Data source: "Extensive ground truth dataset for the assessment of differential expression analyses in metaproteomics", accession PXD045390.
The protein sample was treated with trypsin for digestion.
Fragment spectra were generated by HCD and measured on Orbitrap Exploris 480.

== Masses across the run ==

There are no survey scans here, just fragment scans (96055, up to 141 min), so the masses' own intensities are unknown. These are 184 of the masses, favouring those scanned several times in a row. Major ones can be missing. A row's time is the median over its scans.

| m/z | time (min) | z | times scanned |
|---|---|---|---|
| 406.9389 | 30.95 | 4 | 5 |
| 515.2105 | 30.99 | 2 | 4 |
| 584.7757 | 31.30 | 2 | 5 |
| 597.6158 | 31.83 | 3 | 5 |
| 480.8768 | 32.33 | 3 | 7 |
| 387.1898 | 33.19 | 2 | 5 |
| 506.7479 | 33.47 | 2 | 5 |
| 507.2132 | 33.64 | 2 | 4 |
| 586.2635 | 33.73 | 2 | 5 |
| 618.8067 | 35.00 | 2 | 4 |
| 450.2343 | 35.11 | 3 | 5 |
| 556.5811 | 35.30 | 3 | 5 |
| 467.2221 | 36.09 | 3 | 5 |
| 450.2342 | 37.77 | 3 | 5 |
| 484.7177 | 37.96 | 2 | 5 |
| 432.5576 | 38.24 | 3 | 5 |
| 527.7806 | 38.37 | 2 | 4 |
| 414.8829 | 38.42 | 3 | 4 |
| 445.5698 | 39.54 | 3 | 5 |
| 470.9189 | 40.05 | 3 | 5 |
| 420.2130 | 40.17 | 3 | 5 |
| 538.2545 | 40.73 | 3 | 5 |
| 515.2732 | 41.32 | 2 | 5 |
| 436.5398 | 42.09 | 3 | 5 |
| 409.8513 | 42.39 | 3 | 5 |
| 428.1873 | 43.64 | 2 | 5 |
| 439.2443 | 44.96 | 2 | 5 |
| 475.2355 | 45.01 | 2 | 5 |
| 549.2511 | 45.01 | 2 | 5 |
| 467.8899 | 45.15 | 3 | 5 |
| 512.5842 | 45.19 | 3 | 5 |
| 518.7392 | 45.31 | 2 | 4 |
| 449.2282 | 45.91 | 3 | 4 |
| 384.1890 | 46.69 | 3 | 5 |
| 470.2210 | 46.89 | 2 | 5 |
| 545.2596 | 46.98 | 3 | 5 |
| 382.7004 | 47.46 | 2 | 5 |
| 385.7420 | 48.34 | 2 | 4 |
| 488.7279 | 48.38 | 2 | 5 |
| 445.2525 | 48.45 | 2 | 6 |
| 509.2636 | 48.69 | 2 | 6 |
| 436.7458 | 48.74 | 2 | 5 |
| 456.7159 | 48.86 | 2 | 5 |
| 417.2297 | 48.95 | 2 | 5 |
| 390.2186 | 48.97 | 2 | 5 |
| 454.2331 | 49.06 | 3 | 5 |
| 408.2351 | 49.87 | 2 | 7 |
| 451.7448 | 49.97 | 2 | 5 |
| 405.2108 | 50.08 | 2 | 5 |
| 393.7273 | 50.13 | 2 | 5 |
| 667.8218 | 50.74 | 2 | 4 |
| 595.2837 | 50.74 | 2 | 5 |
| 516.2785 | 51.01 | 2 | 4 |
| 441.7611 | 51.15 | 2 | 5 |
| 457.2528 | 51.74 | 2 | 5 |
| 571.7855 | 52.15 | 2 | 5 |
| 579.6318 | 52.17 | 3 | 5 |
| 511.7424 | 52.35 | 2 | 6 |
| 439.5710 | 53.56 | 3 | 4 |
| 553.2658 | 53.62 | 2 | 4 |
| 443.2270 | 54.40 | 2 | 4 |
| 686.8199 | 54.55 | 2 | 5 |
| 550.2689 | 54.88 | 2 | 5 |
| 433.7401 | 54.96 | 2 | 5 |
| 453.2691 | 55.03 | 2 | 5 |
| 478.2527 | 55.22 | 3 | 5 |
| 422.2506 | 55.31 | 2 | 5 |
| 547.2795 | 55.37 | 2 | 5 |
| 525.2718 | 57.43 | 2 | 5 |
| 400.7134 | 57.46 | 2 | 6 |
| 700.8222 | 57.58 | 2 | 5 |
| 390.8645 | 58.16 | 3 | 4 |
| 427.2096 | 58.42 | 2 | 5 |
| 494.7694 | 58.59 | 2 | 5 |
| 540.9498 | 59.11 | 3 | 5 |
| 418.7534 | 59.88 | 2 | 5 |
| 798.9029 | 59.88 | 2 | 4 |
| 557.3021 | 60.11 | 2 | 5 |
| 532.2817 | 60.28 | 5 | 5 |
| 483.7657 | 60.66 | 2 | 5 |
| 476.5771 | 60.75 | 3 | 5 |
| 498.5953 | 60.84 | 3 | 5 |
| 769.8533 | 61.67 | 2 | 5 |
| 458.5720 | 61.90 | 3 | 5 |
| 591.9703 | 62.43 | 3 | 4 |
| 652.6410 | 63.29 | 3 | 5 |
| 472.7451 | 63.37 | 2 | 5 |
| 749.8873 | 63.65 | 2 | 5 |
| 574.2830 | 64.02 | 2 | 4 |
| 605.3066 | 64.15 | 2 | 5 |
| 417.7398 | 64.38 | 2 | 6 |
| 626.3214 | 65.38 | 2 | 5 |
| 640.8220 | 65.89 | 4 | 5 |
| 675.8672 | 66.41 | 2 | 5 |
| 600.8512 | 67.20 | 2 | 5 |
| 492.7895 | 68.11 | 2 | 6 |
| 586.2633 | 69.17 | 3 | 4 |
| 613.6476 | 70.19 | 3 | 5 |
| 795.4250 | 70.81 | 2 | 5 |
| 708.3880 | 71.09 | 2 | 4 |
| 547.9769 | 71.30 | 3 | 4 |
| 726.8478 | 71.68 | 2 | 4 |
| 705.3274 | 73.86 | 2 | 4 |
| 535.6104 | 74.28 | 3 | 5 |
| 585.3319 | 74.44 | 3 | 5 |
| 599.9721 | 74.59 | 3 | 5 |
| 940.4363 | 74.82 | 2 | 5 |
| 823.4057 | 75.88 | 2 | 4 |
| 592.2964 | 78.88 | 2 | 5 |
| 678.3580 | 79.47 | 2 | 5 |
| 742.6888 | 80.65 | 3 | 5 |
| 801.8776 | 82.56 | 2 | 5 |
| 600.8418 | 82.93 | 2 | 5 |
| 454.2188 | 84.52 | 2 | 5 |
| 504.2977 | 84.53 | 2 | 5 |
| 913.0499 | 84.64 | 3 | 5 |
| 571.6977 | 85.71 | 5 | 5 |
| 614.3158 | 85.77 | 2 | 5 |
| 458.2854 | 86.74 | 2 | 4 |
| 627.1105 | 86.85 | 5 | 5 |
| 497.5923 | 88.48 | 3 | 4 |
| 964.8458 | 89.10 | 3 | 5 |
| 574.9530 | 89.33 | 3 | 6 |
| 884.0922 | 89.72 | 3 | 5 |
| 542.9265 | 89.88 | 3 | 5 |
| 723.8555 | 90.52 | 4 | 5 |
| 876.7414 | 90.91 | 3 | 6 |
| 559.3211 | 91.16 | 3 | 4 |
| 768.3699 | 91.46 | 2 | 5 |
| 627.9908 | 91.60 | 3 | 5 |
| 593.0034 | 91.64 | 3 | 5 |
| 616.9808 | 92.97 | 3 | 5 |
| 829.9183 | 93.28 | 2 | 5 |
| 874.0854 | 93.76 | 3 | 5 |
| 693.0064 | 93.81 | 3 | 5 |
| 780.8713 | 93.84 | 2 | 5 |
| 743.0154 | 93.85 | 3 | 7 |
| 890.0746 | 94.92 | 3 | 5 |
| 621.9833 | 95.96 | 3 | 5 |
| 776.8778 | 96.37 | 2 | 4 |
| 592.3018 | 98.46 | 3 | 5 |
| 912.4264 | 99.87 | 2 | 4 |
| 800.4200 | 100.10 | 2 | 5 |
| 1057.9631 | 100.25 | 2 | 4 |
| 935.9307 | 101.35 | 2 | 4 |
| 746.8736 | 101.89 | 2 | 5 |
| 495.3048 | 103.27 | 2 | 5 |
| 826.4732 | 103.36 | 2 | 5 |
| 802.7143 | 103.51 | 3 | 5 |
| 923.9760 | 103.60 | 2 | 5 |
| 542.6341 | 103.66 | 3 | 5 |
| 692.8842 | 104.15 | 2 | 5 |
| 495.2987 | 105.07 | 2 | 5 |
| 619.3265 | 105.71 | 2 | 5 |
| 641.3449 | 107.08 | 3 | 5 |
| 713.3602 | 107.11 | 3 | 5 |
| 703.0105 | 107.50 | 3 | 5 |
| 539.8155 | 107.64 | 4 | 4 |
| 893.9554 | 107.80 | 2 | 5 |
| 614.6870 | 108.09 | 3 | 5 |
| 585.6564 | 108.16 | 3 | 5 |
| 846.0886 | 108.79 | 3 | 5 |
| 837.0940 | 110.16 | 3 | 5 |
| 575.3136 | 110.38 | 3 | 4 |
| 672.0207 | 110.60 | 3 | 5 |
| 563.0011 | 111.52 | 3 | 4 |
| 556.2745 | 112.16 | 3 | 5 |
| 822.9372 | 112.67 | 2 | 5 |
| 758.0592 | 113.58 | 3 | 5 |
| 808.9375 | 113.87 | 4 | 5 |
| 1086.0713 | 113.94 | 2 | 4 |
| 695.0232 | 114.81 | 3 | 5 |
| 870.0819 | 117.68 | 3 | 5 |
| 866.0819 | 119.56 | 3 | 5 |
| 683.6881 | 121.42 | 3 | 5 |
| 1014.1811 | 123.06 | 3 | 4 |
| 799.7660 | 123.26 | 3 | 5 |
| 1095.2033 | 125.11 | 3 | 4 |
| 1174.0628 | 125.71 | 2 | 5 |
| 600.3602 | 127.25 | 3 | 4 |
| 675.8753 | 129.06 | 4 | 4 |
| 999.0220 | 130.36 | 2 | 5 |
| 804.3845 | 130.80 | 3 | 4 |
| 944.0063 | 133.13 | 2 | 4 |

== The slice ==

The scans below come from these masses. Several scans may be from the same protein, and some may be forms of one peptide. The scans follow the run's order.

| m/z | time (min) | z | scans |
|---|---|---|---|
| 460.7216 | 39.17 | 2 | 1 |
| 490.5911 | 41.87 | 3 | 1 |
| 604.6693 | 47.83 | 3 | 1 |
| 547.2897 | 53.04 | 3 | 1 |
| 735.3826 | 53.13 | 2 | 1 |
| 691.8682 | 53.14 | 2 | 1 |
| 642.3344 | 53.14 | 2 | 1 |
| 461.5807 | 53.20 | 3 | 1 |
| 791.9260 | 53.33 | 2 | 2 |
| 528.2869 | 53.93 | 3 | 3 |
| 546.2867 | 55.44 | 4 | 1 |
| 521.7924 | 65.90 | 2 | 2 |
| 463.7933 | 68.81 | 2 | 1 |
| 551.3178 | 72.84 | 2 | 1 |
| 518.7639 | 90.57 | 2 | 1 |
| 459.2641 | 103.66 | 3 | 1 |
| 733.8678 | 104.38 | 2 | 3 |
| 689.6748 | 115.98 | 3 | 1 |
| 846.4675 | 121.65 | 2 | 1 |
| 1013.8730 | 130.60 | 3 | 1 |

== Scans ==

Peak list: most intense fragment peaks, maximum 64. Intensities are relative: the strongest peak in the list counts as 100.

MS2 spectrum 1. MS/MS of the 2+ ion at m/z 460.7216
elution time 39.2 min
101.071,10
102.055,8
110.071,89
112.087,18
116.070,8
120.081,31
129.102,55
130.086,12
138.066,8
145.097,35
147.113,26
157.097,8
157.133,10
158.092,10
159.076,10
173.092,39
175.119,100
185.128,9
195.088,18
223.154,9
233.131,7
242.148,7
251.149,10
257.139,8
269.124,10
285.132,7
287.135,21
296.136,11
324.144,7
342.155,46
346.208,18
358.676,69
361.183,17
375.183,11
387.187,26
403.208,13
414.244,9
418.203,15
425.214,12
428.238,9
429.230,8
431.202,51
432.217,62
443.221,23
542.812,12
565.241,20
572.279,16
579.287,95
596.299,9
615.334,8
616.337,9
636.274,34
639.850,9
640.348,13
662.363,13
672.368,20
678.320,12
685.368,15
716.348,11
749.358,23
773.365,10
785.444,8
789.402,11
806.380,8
Rank 1: FGHFAGER [99%]
Assignments: 175.119: y1 | 361.183: y3 | 432.217: y4 | 579.287: y5 | 716.348: y6 | 358.676: y6(2+) | 773.365: y7 | 387.187: y7(2+) | 342.155: b3 | 158.092: y1-17 | 287.135: y2-17 | 324.144: b3-18 | 195.088: internal-GH | 257.139: internal-HF-28 | 285.132: internal-HF | 102.055: immonium E | 110.071: immonium H | 112.087: immonium R-17 | 120.081: immonium F
Apparently also in the isolation window: TALAM[+15.9949]GADR, 2+, precursor 461.23. Ions: 173.092: b2 | 418.203: y4 | 565.241: y5 | 636.274: y6 | 749.358: y7

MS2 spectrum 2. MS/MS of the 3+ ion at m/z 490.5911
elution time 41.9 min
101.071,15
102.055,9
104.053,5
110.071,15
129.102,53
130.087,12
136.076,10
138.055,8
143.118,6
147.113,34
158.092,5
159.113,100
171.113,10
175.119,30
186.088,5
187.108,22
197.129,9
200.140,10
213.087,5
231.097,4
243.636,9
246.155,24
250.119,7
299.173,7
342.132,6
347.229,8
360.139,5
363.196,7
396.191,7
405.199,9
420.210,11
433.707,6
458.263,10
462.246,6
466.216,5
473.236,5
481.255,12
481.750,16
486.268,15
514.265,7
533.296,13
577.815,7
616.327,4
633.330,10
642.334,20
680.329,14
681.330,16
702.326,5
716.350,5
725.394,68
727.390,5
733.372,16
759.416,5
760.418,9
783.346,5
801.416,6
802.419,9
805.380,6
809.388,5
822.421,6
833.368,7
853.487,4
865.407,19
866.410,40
Rank 1: SVETEAKPAAPVDR [85%]; anything else [15%]
Assignments: 175.119: y1 | 486.268: y4 | 243.636: y4(2+) | 725.394: y7 | 363.196: y7(2+) | 853.487: y8 | 577.815: y11(2+) | 642.334: y12(2+) | 187.108: b2 | 158.092: y1-17 | 633.330: y12-18(2+) | 159.113: a2 | 342.132: internal-ETE-18 | 360.139: internal-ETE | 102.055: immonium E

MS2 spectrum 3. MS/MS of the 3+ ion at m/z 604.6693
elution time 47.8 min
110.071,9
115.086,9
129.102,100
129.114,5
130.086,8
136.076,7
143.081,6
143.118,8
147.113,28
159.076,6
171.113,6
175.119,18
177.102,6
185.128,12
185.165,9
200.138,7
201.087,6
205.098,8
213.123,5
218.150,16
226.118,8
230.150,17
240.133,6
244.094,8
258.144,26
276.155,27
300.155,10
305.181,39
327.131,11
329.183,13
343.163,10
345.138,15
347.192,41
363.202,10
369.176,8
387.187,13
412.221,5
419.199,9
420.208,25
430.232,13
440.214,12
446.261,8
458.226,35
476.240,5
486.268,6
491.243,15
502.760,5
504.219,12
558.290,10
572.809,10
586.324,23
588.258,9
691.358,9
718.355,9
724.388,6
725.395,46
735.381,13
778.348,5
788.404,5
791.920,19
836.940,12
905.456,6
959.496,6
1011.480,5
Against scan 2, this peptide measures about 342.23 Da heavier. Shared peaks include scan 2's y1, y4, y7 and y7(2+).
Rank 1: TKLSVETEAKPAAPVDR [85%]; anything else [15%]
Assignments: 175.119: y1 | 486.268: y4 | 725.395: y7 | 363.202: y7(2+) | 735.381: y14(2+) | 791.920: y15(2+) | 230.150: b2 | 959.496: b9 | 213.123: b2-17 | 129.114: immonium R

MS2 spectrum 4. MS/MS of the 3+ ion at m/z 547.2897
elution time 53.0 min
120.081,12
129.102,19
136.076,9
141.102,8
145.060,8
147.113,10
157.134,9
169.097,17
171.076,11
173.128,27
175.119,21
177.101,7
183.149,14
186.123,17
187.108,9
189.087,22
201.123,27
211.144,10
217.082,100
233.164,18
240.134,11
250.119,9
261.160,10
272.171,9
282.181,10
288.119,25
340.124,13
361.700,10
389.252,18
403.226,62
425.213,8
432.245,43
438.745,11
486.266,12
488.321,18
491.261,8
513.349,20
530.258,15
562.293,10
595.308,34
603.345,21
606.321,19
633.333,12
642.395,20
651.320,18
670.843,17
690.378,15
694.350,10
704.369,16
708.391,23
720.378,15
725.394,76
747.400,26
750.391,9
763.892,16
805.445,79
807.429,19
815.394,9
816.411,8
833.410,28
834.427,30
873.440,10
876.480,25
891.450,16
Relative to scan 2, this peptide measures about 170.10 Da heavier. Recurring here: scan 2's y1, y4 and y7.
Rank 1: LSVETEAK[+57.0215]PAAPVDR [70%]; anything else [30%]
Assignments: 175.119: y1 | 486.266: y4 | 725.394: y7 | 606.321: y11(2+) | 670.843: y12(2+) | 720.378: y13(2+) | 763.892: y14(2+) | 201.123: b2 | 282.181: b3-18 | 173.128: a2

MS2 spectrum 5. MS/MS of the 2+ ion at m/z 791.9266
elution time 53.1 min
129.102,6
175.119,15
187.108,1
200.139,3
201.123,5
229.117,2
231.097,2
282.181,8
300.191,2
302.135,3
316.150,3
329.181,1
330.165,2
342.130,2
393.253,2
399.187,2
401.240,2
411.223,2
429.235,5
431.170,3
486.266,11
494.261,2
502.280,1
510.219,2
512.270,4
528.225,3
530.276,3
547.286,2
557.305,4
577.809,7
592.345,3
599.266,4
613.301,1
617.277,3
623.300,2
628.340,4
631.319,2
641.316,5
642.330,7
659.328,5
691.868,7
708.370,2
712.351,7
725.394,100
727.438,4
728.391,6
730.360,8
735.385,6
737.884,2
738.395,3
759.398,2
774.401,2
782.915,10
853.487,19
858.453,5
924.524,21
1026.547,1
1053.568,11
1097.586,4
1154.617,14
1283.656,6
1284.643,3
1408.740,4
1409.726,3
Against scan 2, this peptide measures about 113.09 Da heavier. The peaks in common include that scan's y1, y4, y7, y8, y11(2+) and y12(2+). Shifted by that mass: scan 2's b2 to 300.191 (b3 here).
Rank 1: LSVETEAKPAAPVDR [99%]
Assignments: 175.119: y1 | 486.266: y4 | 557.305: y5 | 628.340: y6 | 725.394: y7 | 853.487: y8 | 924.524: y9 | 1053.568: y10 | 1154.617: y11 | 577.809: y11(2+) | 1283.656: y12 | 642.330: y12(2+) | 691.868: y13(2+) | 735.385: y14(2+) | 201.123: b2 | 300.191: b3 | 429.235: b4 | 530.276: b5 | 659.328: b6 | 730.360: b7 | 858.453: b8 | 1026.547: b10 | 1097.586: b11 | 1408.740: b14 | 708.370: y7-17 | 282.181: b3-18 | 411.223: b4-18 | 512.270: b5-18 | 641.316: b6-18 | 712.351: b7-18 | 401.240: a4 | 782.915: precursor-18(2+) | 187.108: internal-SV | 200.139: internal-AK | 229.117: internal-VE | 231.097: internal-ET | 302.135: internal-TEA | 316.150: internal-SVE | 329.181: internal-EAK | 330.165: internal-VET

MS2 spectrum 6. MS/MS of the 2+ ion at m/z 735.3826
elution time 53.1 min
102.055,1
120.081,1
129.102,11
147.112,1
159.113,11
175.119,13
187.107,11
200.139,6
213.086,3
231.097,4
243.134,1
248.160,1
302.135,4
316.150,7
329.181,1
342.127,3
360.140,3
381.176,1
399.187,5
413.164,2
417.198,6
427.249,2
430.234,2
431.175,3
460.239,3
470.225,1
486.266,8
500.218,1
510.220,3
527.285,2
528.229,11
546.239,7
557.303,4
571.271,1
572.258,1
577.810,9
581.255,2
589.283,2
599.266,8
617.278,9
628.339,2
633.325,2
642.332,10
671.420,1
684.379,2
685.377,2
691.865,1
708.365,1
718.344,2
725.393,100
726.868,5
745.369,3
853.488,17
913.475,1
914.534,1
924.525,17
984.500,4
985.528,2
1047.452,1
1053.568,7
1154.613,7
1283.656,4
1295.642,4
Same neutral mass as scan 2, at another charge, but 11 min later. Shared peaks include scan 2's b2, y1, y4, y7, y8, y11(2+) and y12(2+).
Rank 1: SVETEAKPAAPVDR [99%]
Assignments: 175.119: y1 | 486.266: y4 | 557.303: y5 | 628.339: y6 | 725.393: y7 | 853.488: y8 | 427.249: y8(2+) | 924.525: y9 | 1053.568: y10 | 527.285: y10(2+) | 1154.613: y11 | 577.810: y11(2+) | 1283.656: y12 | 642.332: y12(2+) | 691.865: y13(2+) | 187.107: b2 | 316.150: b3 | 417.198: b4 | 546.239: b5 | 617.278: b6 | 745.369: b7 | 984.500: b10 | 1295.642: b13 | 708.365: y7-17 | 633.325: y12-18(2+) | 399.187: b4-18 | 528.229: b5-18 | 599.266: b6-18 | 159.113: a2 | 589.283: a6 | 726.868: precursor-17(2+) | 200.139: internal-AK | 213.086: internal-ET-18 | 231.097: internal-ET | 302.135: internal-TEA | 329.181: internal-EAK | 342.127: internal-ETE-18 | 360.140: internal-ETE | 431.175: internal-ETEA | 102.055: immonium E

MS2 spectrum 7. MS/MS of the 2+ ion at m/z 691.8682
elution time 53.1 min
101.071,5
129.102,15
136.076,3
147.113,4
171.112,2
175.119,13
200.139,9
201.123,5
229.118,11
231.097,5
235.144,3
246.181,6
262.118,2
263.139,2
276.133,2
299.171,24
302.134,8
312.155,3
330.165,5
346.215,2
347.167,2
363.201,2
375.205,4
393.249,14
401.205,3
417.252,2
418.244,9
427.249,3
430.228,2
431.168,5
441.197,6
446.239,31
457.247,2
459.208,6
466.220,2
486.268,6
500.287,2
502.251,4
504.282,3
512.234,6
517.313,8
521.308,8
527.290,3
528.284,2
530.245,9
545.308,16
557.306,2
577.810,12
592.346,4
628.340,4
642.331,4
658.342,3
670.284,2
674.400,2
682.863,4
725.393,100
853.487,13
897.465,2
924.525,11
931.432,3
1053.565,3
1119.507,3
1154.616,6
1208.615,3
Against scan 6, this peptide measures about 87.03 Da lighter. The peaks in common include that scan's y8, y8(2+), y9, y10, y10(2+), y11, y11(2+) and y12(2+). Shifted by that mass: scan 6's b3 to 229.118 (b2 here), b4 to 330.165 (b3 here), b5 to 459.208 (b4 here), b6 to 530.245 (b5 here), b7 to 658.342 (b6 here).
Rank 1: VETEAKPAAPVDR [99%]
Assignments: 175.119: y1 | 486.268: y4 | 557.306: y5 | 628.340: y6 | 725.393: y7 | 363.201: y7(2+) | 853.487: y8 | 427.249: y8(2+) | 924.525: y9 | 1053.565: y10 | 527.290: y10(2+) | 1154.616: y11 | 577.810: y11(2+) | 642.331: y12(2+) | 229.118: b2 | 330.165: b3 | 459.208: b4 | 530.245: b5 | 658.342: b6 | 897.465: b9 | 1208.615: b12 | 418.244: y8-18(2+) | 312.155: b3-18 | 441.197: b4-18 | 512.234: b5-18 | 201.123: a2 | 502.251: a5 | 682.863: precursor-18(2+) | 200.139: internal-AK | 231.097: internal-ET | 302.134: internal-TEA | 430.228: internal-TEAK

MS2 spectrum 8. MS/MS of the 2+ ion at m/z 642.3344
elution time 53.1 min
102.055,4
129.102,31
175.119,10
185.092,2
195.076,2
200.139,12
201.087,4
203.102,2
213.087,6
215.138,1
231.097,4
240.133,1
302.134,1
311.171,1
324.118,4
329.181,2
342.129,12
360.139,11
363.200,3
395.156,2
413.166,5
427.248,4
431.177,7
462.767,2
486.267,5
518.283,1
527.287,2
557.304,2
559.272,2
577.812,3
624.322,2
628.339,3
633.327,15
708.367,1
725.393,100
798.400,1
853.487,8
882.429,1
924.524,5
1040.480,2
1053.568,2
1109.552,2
Compared with scan 7, the neutral mass is about 99.07 Da lighter. Shared peaks include that scan's y7, y7(2+), y8, y8(2+), y9, y10, y10(2+) and y11(2+). Shifted by that mass: scan 7's b3 to 231.097 (b2 here), b4 to 360.139 (b3 here), b5 to 431.177 (b4 here), b6 to 559.272 (b5 here), b9 to 798.400 (b8 here).
Rank 1: ETEAKPAAPVDR [99%]
Assignments: 175.119: y1 | 486.267: y4 | 557.304: y5 | 628.339: y6 | 725.393: y7 | 363.200: y7(2+) | 853.487: y8 | 427.248: y8(2+) | 924.524: y9 | 462.767: y9(2+) | 1053.568: y10 | 527.287: y10(2+) | 577.812: y11(2+) | 231.097: b2 | 360.139: b3 | 431.177: b4 | 559.272: b5 | 798.400: b8 | 1109.552: b11 | 708.367: y7-17 | 518.283: y10-18(2+) | 213.087: b2-18 | 342.129: b3-18 | 413.166: b4-18 | 102.055: a1 | 203.102: a2 | 633.327: precursor-18(2+) | 200.139: internal-AK | 201.087: internal-EA | 240.133: internal-PAA | 302.134: internal-TEA | 311.171: internal-EAK-18 | 329.181: internal-EAK

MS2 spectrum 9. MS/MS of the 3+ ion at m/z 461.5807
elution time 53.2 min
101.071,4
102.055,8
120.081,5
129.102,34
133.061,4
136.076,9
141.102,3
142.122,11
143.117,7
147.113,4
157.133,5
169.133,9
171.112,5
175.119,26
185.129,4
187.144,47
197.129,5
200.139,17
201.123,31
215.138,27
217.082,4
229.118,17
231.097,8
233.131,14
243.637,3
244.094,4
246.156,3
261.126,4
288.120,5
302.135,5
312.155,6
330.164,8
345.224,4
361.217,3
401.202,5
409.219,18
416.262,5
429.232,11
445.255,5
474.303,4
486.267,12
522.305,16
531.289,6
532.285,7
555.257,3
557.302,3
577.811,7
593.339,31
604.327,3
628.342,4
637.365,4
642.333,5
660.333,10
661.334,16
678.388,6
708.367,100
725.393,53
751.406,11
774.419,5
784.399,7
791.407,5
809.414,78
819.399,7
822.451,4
Same neutral mass as scan 7, in a different charge state and at about the same time. The peaks in common include that scan's b3, y1, y4, y5, y6, y7, y11(2+) and y12(2+).
Rank 1: VETEAKPAAPVDR [99%]
Assignments: 175.119: y1 | 486.267: y4 | 243.637: y4(2+) | 557.302: y5 | 628.342: y6 | 725.393: y7 | 577.811: y11(2+) | 642.333: y12(2+) | 229.118: b2 | 330.164: b3 | 708.367: y7-17 | 312.155: b3-18 | 201.123: a2 | 169.133: internal-PV-28 | 197.129: internal-PV | 200.139: internal-AK | 231.097: internal-ET | 302.135: internal-TEA | 102.055: immonium E

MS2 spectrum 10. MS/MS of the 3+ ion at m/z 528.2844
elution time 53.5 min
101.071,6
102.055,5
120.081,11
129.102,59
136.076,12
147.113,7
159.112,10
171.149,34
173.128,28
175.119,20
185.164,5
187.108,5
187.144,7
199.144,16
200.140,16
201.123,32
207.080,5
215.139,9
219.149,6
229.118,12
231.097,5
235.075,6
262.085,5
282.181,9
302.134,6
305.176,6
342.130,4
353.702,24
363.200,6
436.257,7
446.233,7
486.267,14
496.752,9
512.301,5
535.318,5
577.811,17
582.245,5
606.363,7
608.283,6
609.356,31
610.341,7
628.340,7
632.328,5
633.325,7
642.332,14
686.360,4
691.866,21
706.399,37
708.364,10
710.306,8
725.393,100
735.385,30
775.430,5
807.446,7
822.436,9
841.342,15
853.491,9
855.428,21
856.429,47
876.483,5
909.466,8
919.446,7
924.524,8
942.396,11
The same neutral mass as scan 5, at another charge and at about the same time. The peaks in common include scan 5's y6, y7, y8, y9, y11(2+), y12(2+), y13(2+) and y14(2+).
Rank 1: LSVETEAKPAAPVDR [99%]
Assignments: 175.119: y1 | 486.267: y4 | 628.340: y6 | 725.393: y7 | 363.200: y7(2+) | 853.491: y8 | 924.524: y9 | 577.811: y11(2+) | 642.332: y12(2+) | 691.866: y13(2+) | 735.385: y14(2+) | 201.123: b2 | 708.364: y7-17 | 633.325: y12-18(2+) | 282.181: b3-18 | 173.128: a2 | 302.134: internal-TEA | 102.055: immonium E
Apparently also in the isolation window: M[+15.9949]SDTAVAFAK, 2+, precursor 528.75. Ions: 147.113: y1 | 235.075: b2 | 436.257: y4 | 606.363: y6 | 822.436: y8 | 909.466: y9

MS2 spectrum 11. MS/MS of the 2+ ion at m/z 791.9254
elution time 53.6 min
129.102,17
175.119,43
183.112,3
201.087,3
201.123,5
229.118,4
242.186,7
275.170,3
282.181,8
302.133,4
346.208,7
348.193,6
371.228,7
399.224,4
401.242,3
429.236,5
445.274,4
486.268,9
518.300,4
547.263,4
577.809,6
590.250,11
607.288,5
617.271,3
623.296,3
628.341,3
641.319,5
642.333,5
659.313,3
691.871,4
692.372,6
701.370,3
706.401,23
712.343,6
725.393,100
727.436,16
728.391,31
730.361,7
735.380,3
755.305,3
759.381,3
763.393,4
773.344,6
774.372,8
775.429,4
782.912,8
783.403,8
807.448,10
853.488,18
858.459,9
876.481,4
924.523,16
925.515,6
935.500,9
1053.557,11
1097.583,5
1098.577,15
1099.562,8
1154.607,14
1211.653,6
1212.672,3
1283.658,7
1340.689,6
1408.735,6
Same precursor as scan 5 and at about the same time. The peaks in common include scan 5's y9, y10, y11, y11(2+), y12, y12(2+), y13(2+) and y14(2+).
Rank 1: LSVETEAKPAAPVDR [99%]
Assignments: 175.119: y1 | 486.268: y4 | 628.341: y6 | 725.393: y7 | 853.488: y8 | 924.523: y9 | 1053.557: y10 | 1154.607: y11 | 577.809: y11(2+) | 1283.658: y12 | 642.333: y12(2+) | 691.871: y13(2+) | 735.380: y14(2+) | 201.123: b2 | 429.236: b4 | 730.361: b7 | 858.459: b8 | 1097.583: b11 | 1408.735: b14 | 183.112: b2-18 | 282.181: b3-18 | 641.319: b6-18 | 712.343: b7-18 | 401.242: a4 | 782.912: precursor-18(2+) | 783.403: precursor-17(2+) | 201.087: internal-EA | 229.118: internal-VE | 302.133: internal-TEA | 692.372: y13(2+) isotope

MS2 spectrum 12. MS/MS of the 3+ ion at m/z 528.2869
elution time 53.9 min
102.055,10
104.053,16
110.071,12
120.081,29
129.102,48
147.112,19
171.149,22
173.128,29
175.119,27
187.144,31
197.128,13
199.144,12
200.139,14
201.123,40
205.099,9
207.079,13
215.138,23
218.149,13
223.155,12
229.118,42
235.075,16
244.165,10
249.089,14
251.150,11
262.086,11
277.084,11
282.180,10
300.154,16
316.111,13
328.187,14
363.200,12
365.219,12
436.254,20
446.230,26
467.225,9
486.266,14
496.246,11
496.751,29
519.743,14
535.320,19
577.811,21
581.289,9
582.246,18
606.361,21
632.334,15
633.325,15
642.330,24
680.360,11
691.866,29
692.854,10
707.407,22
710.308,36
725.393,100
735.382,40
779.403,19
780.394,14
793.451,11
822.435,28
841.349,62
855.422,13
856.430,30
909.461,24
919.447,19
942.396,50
Same neutral mass as scan 5, at another charge. Shared peaks include scan 5's b2, y1, y4, y7, y11(2+), y12(2+), y13(2+) and y14(2+).
Rank 1: LSVETEAKPAAPVDR [99%]
Assignments: 175.119: y1 | 486.266: y4 | 725.393: y7 | 363.200: y7(2+) | 577.811: y11(2+) | 642.330: y12(2+) | 691.866: y13(2+) | 735.382: y14(2+) | 201.123: b2 | 633.325: y12-18(2+) | 282.180: b3-18 | 173.128: a2 | 102.055: immonium E
Apparently also in the isolation window: M[+15.9949]SDTAVAFAK, 2+, precursor 528.75. Ions: 147.112: y1 | 218.149: y2 | 235.075: b2 | 365.219: y3 | 436.254: y4 | 535.320: y5 | 606.361: y6 | 707.407: y7 | 822.435: y8 | 909.461: y9

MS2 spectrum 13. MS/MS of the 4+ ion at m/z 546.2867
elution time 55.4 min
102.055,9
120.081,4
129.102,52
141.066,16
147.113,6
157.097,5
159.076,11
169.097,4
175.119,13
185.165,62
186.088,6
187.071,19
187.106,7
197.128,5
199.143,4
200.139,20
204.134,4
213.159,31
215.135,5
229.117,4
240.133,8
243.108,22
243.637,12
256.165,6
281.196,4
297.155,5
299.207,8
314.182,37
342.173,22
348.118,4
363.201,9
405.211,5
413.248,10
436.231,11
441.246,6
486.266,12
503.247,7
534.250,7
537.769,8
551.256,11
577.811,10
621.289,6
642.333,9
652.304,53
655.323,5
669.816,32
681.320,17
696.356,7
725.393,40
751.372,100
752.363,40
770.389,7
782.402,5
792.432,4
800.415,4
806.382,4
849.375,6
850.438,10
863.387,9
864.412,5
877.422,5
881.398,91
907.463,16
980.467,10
Against scan 3, the neutral mass is about 370.13 Da heavier. The peaks in common include that scan's y1, y4, y7 and y7(2+).
Rank 1: ADSPTKLSVETEAKPAAPVDR [90%]
Assignments: 175.119: y1 | 486.266: y4 | 243.637: y4(2+) | 725.393: y7 | 363.201: y7(2+) | 577.811: y11(2+) | 642.333: y12(2+) | 187.071: b2 | 800.415: b8 | 696.356: b7-17 | 782.402: b8-18 | 159.076: a2 | 102.055: immonium E

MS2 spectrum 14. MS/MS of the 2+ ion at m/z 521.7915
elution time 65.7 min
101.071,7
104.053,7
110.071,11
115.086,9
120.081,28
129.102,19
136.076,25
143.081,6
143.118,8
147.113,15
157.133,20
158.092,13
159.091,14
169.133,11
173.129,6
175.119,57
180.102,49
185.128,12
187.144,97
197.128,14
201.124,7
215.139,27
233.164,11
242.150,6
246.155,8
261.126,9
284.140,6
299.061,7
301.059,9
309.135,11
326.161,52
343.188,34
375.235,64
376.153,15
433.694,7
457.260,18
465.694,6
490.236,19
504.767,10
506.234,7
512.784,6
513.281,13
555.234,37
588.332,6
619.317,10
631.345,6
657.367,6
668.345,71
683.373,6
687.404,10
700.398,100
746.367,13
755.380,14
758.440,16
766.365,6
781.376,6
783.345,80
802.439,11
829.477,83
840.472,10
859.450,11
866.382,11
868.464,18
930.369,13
Rank 1: WRPLDSLR [55%]; anything else [45%]
Assignments: 175.119: y1 | 375.235: y3 | 700.398: y6 | 343.188: b2 | 668.345: b5 | 755.380: b6 | 868.464: b7 | 158.092: y1-17 | 683.373: y6-17 | 326.161: b2-17 | 840.472: a7 | 512.784: precursor-18(2+) | 513.281: precursor-17(2+) | 159.091: immonium W

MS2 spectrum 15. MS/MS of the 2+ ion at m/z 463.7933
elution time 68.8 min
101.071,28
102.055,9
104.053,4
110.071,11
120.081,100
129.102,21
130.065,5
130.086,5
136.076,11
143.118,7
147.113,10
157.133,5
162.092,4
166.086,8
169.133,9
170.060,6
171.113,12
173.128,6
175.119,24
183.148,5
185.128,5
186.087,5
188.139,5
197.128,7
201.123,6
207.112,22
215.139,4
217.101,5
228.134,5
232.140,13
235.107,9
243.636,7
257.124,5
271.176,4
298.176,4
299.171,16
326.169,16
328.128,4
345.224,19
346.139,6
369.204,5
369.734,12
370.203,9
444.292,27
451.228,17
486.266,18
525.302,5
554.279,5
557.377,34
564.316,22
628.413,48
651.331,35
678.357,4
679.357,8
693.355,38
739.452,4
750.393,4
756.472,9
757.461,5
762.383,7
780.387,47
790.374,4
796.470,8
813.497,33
Rank 1: LGQALVLGR [99%]
Assignments: 175.119: y1 | 232.140: y2 | 345.224: y3 | 444.292: y4 | 557.377: y5 | 628.413: y6 | 756.472: y7 | 813.497: y8 | 171.113: b2 | 299.171: b3 | 739.452: y7-17 | 796.470: y8-17 | 143.118: a2 | 271.176: a3 | 257.124: internal-GQA | 101.071: immonium Q
Apparently also in the isolation window: FSEIFER, 2+, precursor 464.23. Ions: 235.107: b2 | 451.228: y3 | 564.316: y4 | 693.355: y5 | 780.387: y6

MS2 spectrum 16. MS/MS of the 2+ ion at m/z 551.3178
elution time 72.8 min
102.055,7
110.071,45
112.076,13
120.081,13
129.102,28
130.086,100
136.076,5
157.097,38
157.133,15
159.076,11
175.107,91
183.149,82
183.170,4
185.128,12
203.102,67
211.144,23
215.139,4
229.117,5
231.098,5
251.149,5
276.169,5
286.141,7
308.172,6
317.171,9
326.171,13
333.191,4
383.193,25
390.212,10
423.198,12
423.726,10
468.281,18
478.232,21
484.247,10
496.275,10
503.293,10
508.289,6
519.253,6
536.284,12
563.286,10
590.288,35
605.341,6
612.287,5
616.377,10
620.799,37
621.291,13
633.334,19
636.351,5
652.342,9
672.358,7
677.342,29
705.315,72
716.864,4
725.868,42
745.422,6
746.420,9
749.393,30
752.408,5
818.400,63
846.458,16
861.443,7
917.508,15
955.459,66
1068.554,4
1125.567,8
Rank 1: ALATELGISAR [90%]
Assignments: 333.191: y3 | 503.293: y5 | 616.377: y6 | 745.422: y7 | 846.458: y8 | 917.508: y9 | 185.128: b2 | 157.133: a2 | 102.055: immonium E
Apparently also in the isolation window: TTPIDGIHLDAENTR, 3+, precursor 551.61. Ions: 203.102: b2 | 390.212: y3 | 519.253: y4 | 590.288: y5 | 705.315: y6 | 818.400: y7 | 955.459: y8 | 1125.567: y10

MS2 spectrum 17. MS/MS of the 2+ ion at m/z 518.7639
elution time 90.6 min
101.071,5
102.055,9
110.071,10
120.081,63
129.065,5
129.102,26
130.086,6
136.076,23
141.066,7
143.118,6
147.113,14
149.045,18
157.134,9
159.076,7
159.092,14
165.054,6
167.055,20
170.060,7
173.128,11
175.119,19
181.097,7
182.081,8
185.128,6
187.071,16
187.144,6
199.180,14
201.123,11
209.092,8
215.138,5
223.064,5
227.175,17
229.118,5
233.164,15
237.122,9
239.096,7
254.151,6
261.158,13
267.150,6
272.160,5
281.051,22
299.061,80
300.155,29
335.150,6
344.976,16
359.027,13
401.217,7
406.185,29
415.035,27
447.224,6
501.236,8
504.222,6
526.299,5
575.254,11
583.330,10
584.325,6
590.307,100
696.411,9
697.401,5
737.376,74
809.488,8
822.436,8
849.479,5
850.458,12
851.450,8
Rank 1: ADLFALAC[+57.0215]R [99%]
Assignments: 175.119: y1 | 335.150: y2 | 406.185: y3 | 590.307: y5 | 737.376: y6 | 850.458: y7 | 187.071: b2 | 300.155: b3 | 447.224: b4 | 159.076: a2 | 272.160: a3 | 120.081: immonium F

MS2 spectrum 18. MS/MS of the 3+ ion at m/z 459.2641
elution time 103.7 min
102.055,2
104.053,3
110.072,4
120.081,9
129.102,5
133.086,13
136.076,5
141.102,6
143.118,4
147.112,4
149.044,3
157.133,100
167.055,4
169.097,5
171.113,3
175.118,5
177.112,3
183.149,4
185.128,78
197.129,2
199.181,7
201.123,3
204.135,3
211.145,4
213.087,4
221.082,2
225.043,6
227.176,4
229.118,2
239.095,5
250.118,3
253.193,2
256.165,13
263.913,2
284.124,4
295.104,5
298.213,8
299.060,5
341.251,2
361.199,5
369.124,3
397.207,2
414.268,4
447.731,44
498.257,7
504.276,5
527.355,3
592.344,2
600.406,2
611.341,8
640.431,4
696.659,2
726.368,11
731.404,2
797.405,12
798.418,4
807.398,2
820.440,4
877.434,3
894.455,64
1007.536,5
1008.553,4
Rank 1: ALALLPADLHWR [99%]
Assignments: 175.118: y1 | 361.199: y2 | 498.257: y3 | 611.341: y4 | 726.368: y5 | 797.405: y6 | 894.455: y7 | 447.731: y7(2+) | 1007.536: y8 | 504.276: y8(2+) | 185.128: b2 | 256.165: b3 | 877.434: y7-17 | 157.133: a2 | 141.102: internal-PA-28 | 169.097: internal-PA | 183.149: internal-LP-28 | 199.181: internal-LL-28 | 201.123: internal-DL-28 | 211.145: internal-LP | 227.176: internal-LL | 229.118: internal-DL | 284.124: internal-PAD | 298.213: internal-LAL | 397.207: internal-LPAD | 110.072: immonium H

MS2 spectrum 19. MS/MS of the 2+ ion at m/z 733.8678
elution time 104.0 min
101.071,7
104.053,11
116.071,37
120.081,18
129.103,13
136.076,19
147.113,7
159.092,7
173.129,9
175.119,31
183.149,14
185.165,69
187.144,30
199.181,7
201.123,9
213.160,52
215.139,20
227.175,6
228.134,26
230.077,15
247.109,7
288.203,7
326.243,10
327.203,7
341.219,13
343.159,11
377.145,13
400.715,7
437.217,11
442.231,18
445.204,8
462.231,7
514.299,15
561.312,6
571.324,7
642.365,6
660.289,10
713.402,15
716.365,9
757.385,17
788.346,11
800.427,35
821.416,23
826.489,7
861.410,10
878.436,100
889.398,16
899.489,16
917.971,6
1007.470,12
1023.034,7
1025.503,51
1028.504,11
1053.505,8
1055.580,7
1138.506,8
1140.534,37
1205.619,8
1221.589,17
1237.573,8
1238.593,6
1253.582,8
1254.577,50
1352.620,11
Rank 1: VLNDFGSPSIFDR [99%]
Assignments: 175.119: y1 | 437.217: y3 | 821.416: y7 | 878.436: y8 | 1025.503: y9 | 1140.534: y10 | 1254.577: y11 | 213.160: b2 | 327.203: b3 | 442.231: b4 | 861.410: y8-17 | 185.165: a2 | 173.129: internal-SI-28 | 201.123: internal-SI | 228.134: internal-LN | 230.077: internal-ND | 343.159: internal-LND | 377.145: internal-NDF | 120.081: immonium F
Apparently also in the isolation window: ARDTTDQTPLSSVQDLTDYIAAGNKPR, 4+, precursor 734.12. Ions: 642.365: y6 | 713.402: y7 | 826.489: y8 | 889.398: b8

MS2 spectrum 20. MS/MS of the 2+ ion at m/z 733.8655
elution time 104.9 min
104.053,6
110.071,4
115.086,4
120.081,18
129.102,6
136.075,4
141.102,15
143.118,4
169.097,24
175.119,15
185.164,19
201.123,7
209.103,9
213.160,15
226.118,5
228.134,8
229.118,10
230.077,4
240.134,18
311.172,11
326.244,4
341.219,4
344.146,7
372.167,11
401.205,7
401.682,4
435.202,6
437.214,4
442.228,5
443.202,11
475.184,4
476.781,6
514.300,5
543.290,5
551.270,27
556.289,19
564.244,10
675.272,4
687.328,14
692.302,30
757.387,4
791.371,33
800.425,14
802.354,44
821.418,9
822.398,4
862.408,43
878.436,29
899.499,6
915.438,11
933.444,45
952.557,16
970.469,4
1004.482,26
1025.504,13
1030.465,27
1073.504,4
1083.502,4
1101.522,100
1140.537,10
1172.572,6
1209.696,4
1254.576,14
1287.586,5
The same precursor as scan 19. Shared peaks include that scan's b4, y1, y3, y7, y8, y9, y10 and y11.
Rank 1: VLNDFGSPSIFDR [99%]
Assignments: 175.119: y1 | 437.214: y3 | 821.418: y7 | 878.436: y8 | 1025.504: y9 | 1140.537: y10 | 1254.576: y11 | 213.160: b2 | 442.228: b4 | 185.164: a2 | 120.081: immonium F
Apparently also in the isolation window: AHYALMDIDAPAAAVQEMER, 3+, precursor 734.68. Ions: 209.103: b2 | 372.167: b3 | 435.202: y3 | 443.202: b4 | 556.289: b5 | 564.244: y4 | 687.328: b6 | 692.302: y5 | 791.371: y6 | 802.354: b7 | 862.408: y7 | 915.438: b8 | 933.444: y8 | 1004.482: y9 | 1030.465: b9 | 1172.572: y11

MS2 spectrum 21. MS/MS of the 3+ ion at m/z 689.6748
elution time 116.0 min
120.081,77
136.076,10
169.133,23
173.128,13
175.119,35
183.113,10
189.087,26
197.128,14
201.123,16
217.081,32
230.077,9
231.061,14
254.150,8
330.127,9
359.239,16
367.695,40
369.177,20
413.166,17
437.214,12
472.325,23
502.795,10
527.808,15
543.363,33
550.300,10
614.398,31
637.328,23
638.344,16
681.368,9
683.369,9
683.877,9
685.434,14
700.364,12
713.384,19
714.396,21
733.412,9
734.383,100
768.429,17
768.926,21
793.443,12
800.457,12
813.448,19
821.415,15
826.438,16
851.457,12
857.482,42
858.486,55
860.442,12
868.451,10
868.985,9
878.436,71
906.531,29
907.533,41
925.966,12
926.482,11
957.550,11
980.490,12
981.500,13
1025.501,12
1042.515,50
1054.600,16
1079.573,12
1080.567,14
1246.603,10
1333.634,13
Relative to scan 19, the neutral mass is about 600.28 Da heavier. The peaks in common include scan 19's y1, y3, y7, y8 and y9. Moved by the same mass: that scan's b2 to 813.448 (b7 here), b4 to 1042.515 (b9 here).
Rank 1: SEIDRVLNDFGSPSIFDR [99%]
Assignments: 175.119: y1 | 437.214: y3 | 550.300: y4 | 637.328: y5 | 734.383: y6 | 367.695: y6(2+) | 821.415: y7 | 878.436: y8 | 1025.501: y9 | 925.966: y16(2+) | 217.081: b2 | 700.364: b6 | 813.448: b7 | 1042.515: b9 | 1246.603: b11 | 1333.634: b12 | 981.500: y17-18(2+) | 189.087: a2 | 173.128: internal-SI-28 | 183.113: internal-SI-18 | 201.123: internal-SI | 230.077: internal-ND | 120.081: immonium F

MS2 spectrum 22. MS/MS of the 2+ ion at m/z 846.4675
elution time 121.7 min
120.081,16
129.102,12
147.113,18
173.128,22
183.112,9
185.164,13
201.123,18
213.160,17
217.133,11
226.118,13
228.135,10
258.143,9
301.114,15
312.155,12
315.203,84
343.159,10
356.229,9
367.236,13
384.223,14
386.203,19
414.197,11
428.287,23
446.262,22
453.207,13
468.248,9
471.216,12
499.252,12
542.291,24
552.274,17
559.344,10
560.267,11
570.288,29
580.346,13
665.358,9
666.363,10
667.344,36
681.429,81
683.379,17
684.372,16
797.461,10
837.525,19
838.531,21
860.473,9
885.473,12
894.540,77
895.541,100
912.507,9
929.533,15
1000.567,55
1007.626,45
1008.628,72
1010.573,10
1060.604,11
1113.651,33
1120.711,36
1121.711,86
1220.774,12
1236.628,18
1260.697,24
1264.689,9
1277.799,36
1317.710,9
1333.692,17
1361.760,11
Rank 1: LSETFIAQELLGLEK via the M+1 peak [99%]
Assignments: 147.113: y1 | 446.262: y4 | 559.344: y5 | 929.533: y8 | 1000.567: y9 | 1113.651: y10 | 1361.760: y12 | 201.123: b2 | 129.102: y1-18 | 258.143: y2-18 | 912.507: y8-17 | 183.112: b2-18 | 312.155: b3-18 | 560.267: b5-18 | 173.128: a2 | 120.081: immonium F

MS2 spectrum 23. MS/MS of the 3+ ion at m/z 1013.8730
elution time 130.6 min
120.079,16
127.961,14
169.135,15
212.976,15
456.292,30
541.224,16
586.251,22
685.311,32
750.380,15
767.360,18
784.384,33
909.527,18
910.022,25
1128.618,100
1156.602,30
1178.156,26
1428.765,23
Rank 1: N[+0.9840]GENGLVVPPEDPALLAGALEAAIRDPALR [35%]; NGEN[+0.9840]GLVVPPEDPALLAGALEAAIRDPALR [25%]; anything else [40%]
Assignments for the leading candidate: 456.292: y4 | 909.527: y18(2+) | 1128.618: y22(2+) | 1178.156: y23(2+) | 586.251: b6 | 685.311: b7 | 784.384: b8 | 767.360: b8-17 | 910.022: y18(2+) isotope

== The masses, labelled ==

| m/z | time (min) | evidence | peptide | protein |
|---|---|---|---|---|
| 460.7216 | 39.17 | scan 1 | FGHFAGER | Glycosyl transferase (Q1M6Y8) |
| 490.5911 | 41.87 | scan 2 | SVETEAKPAAPVDR | hspF |
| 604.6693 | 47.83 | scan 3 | TKLSVETEAKPAAPVDR | hspF |
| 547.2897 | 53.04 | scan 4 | LSVETEAK[+57.0215]PAAPVDR (uncertain) | hspF, if the peptide is right |
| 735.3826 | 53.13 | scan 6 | SVETEAKPAAPVDR | hspF |
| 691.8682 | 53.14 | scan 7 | VETEAKPAAPVDR | hspF |
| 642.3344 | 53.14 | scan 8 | ETEAKPAAPVDR | hspF |
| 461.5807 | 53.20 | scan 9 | VETEAKPAAPVDR | hspF |
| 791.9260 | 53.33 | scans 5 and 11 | LSVETEAKPAAPVDR | hspF |
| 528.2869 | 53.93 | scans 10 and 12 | LSVETEAKPAAPVDR | hspF |
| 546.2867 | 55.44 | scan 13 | ADSPTKLSVETEAKPAAPVDR | hspF |
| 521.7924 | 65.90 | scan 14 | WRPLDSLR (uncertain) | hspF, if the peptide is right |
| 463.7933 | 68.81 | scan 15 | LGQALVLGR | Glycosyl transferase (Q1M6Y8) |
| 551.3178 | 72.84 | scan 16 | ALATELGISAR | Glycosyl transferase (Q1M6Y8) |
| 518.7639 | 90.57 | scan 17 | ADLFALAC[+57.0215]R | Glycosyl transferase (Q1M6Y8) |
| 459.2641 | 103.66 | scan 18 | ALALLPADLHWR | Glycosyl transferase (Q1M6Y8) |
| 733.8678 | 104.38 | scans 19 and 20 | VLNDFGSPSIFDR | hspF |
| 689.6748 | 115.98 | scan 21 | SEIDRVLNDFGSPSIFDR | hspF |
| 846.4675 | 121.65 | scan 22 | LSETFIAQELLGLEK via the M+1 peak | Glycosyl transferase (Q1M6Y8) |
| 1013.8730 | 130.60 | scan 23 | N[+0.9840]GENGLVVPPEDPALLAGALEAAIRDPALR (only a guess) | Glycosyl transferase (Q1M6Y8), if the peptide is right |

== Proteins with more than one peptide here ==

- Scans 1, 15, 16, 17, 18 and 22: 6 peptides of Glycosyl transferase (pRL110049, Q1M6Y8, Rhizobium johnstonii). These scans cover residues 17-31, 110-118, 210-217, 249-260, 275-285 and 304-312 of its 415 residues. Scan 23 may belong here too.
- Scans 2, 3, 5, 6, 7, 8, 9, 10, 11, 12, 13, 19, 20 and 21: 8 peptides of Small heat shock protein (hspF, Q1MI33, Rhizobium johnstonii). These scans cover residues 24-44 and 53-70 of its 191 residues. Scans 4 and 14 may belong here too.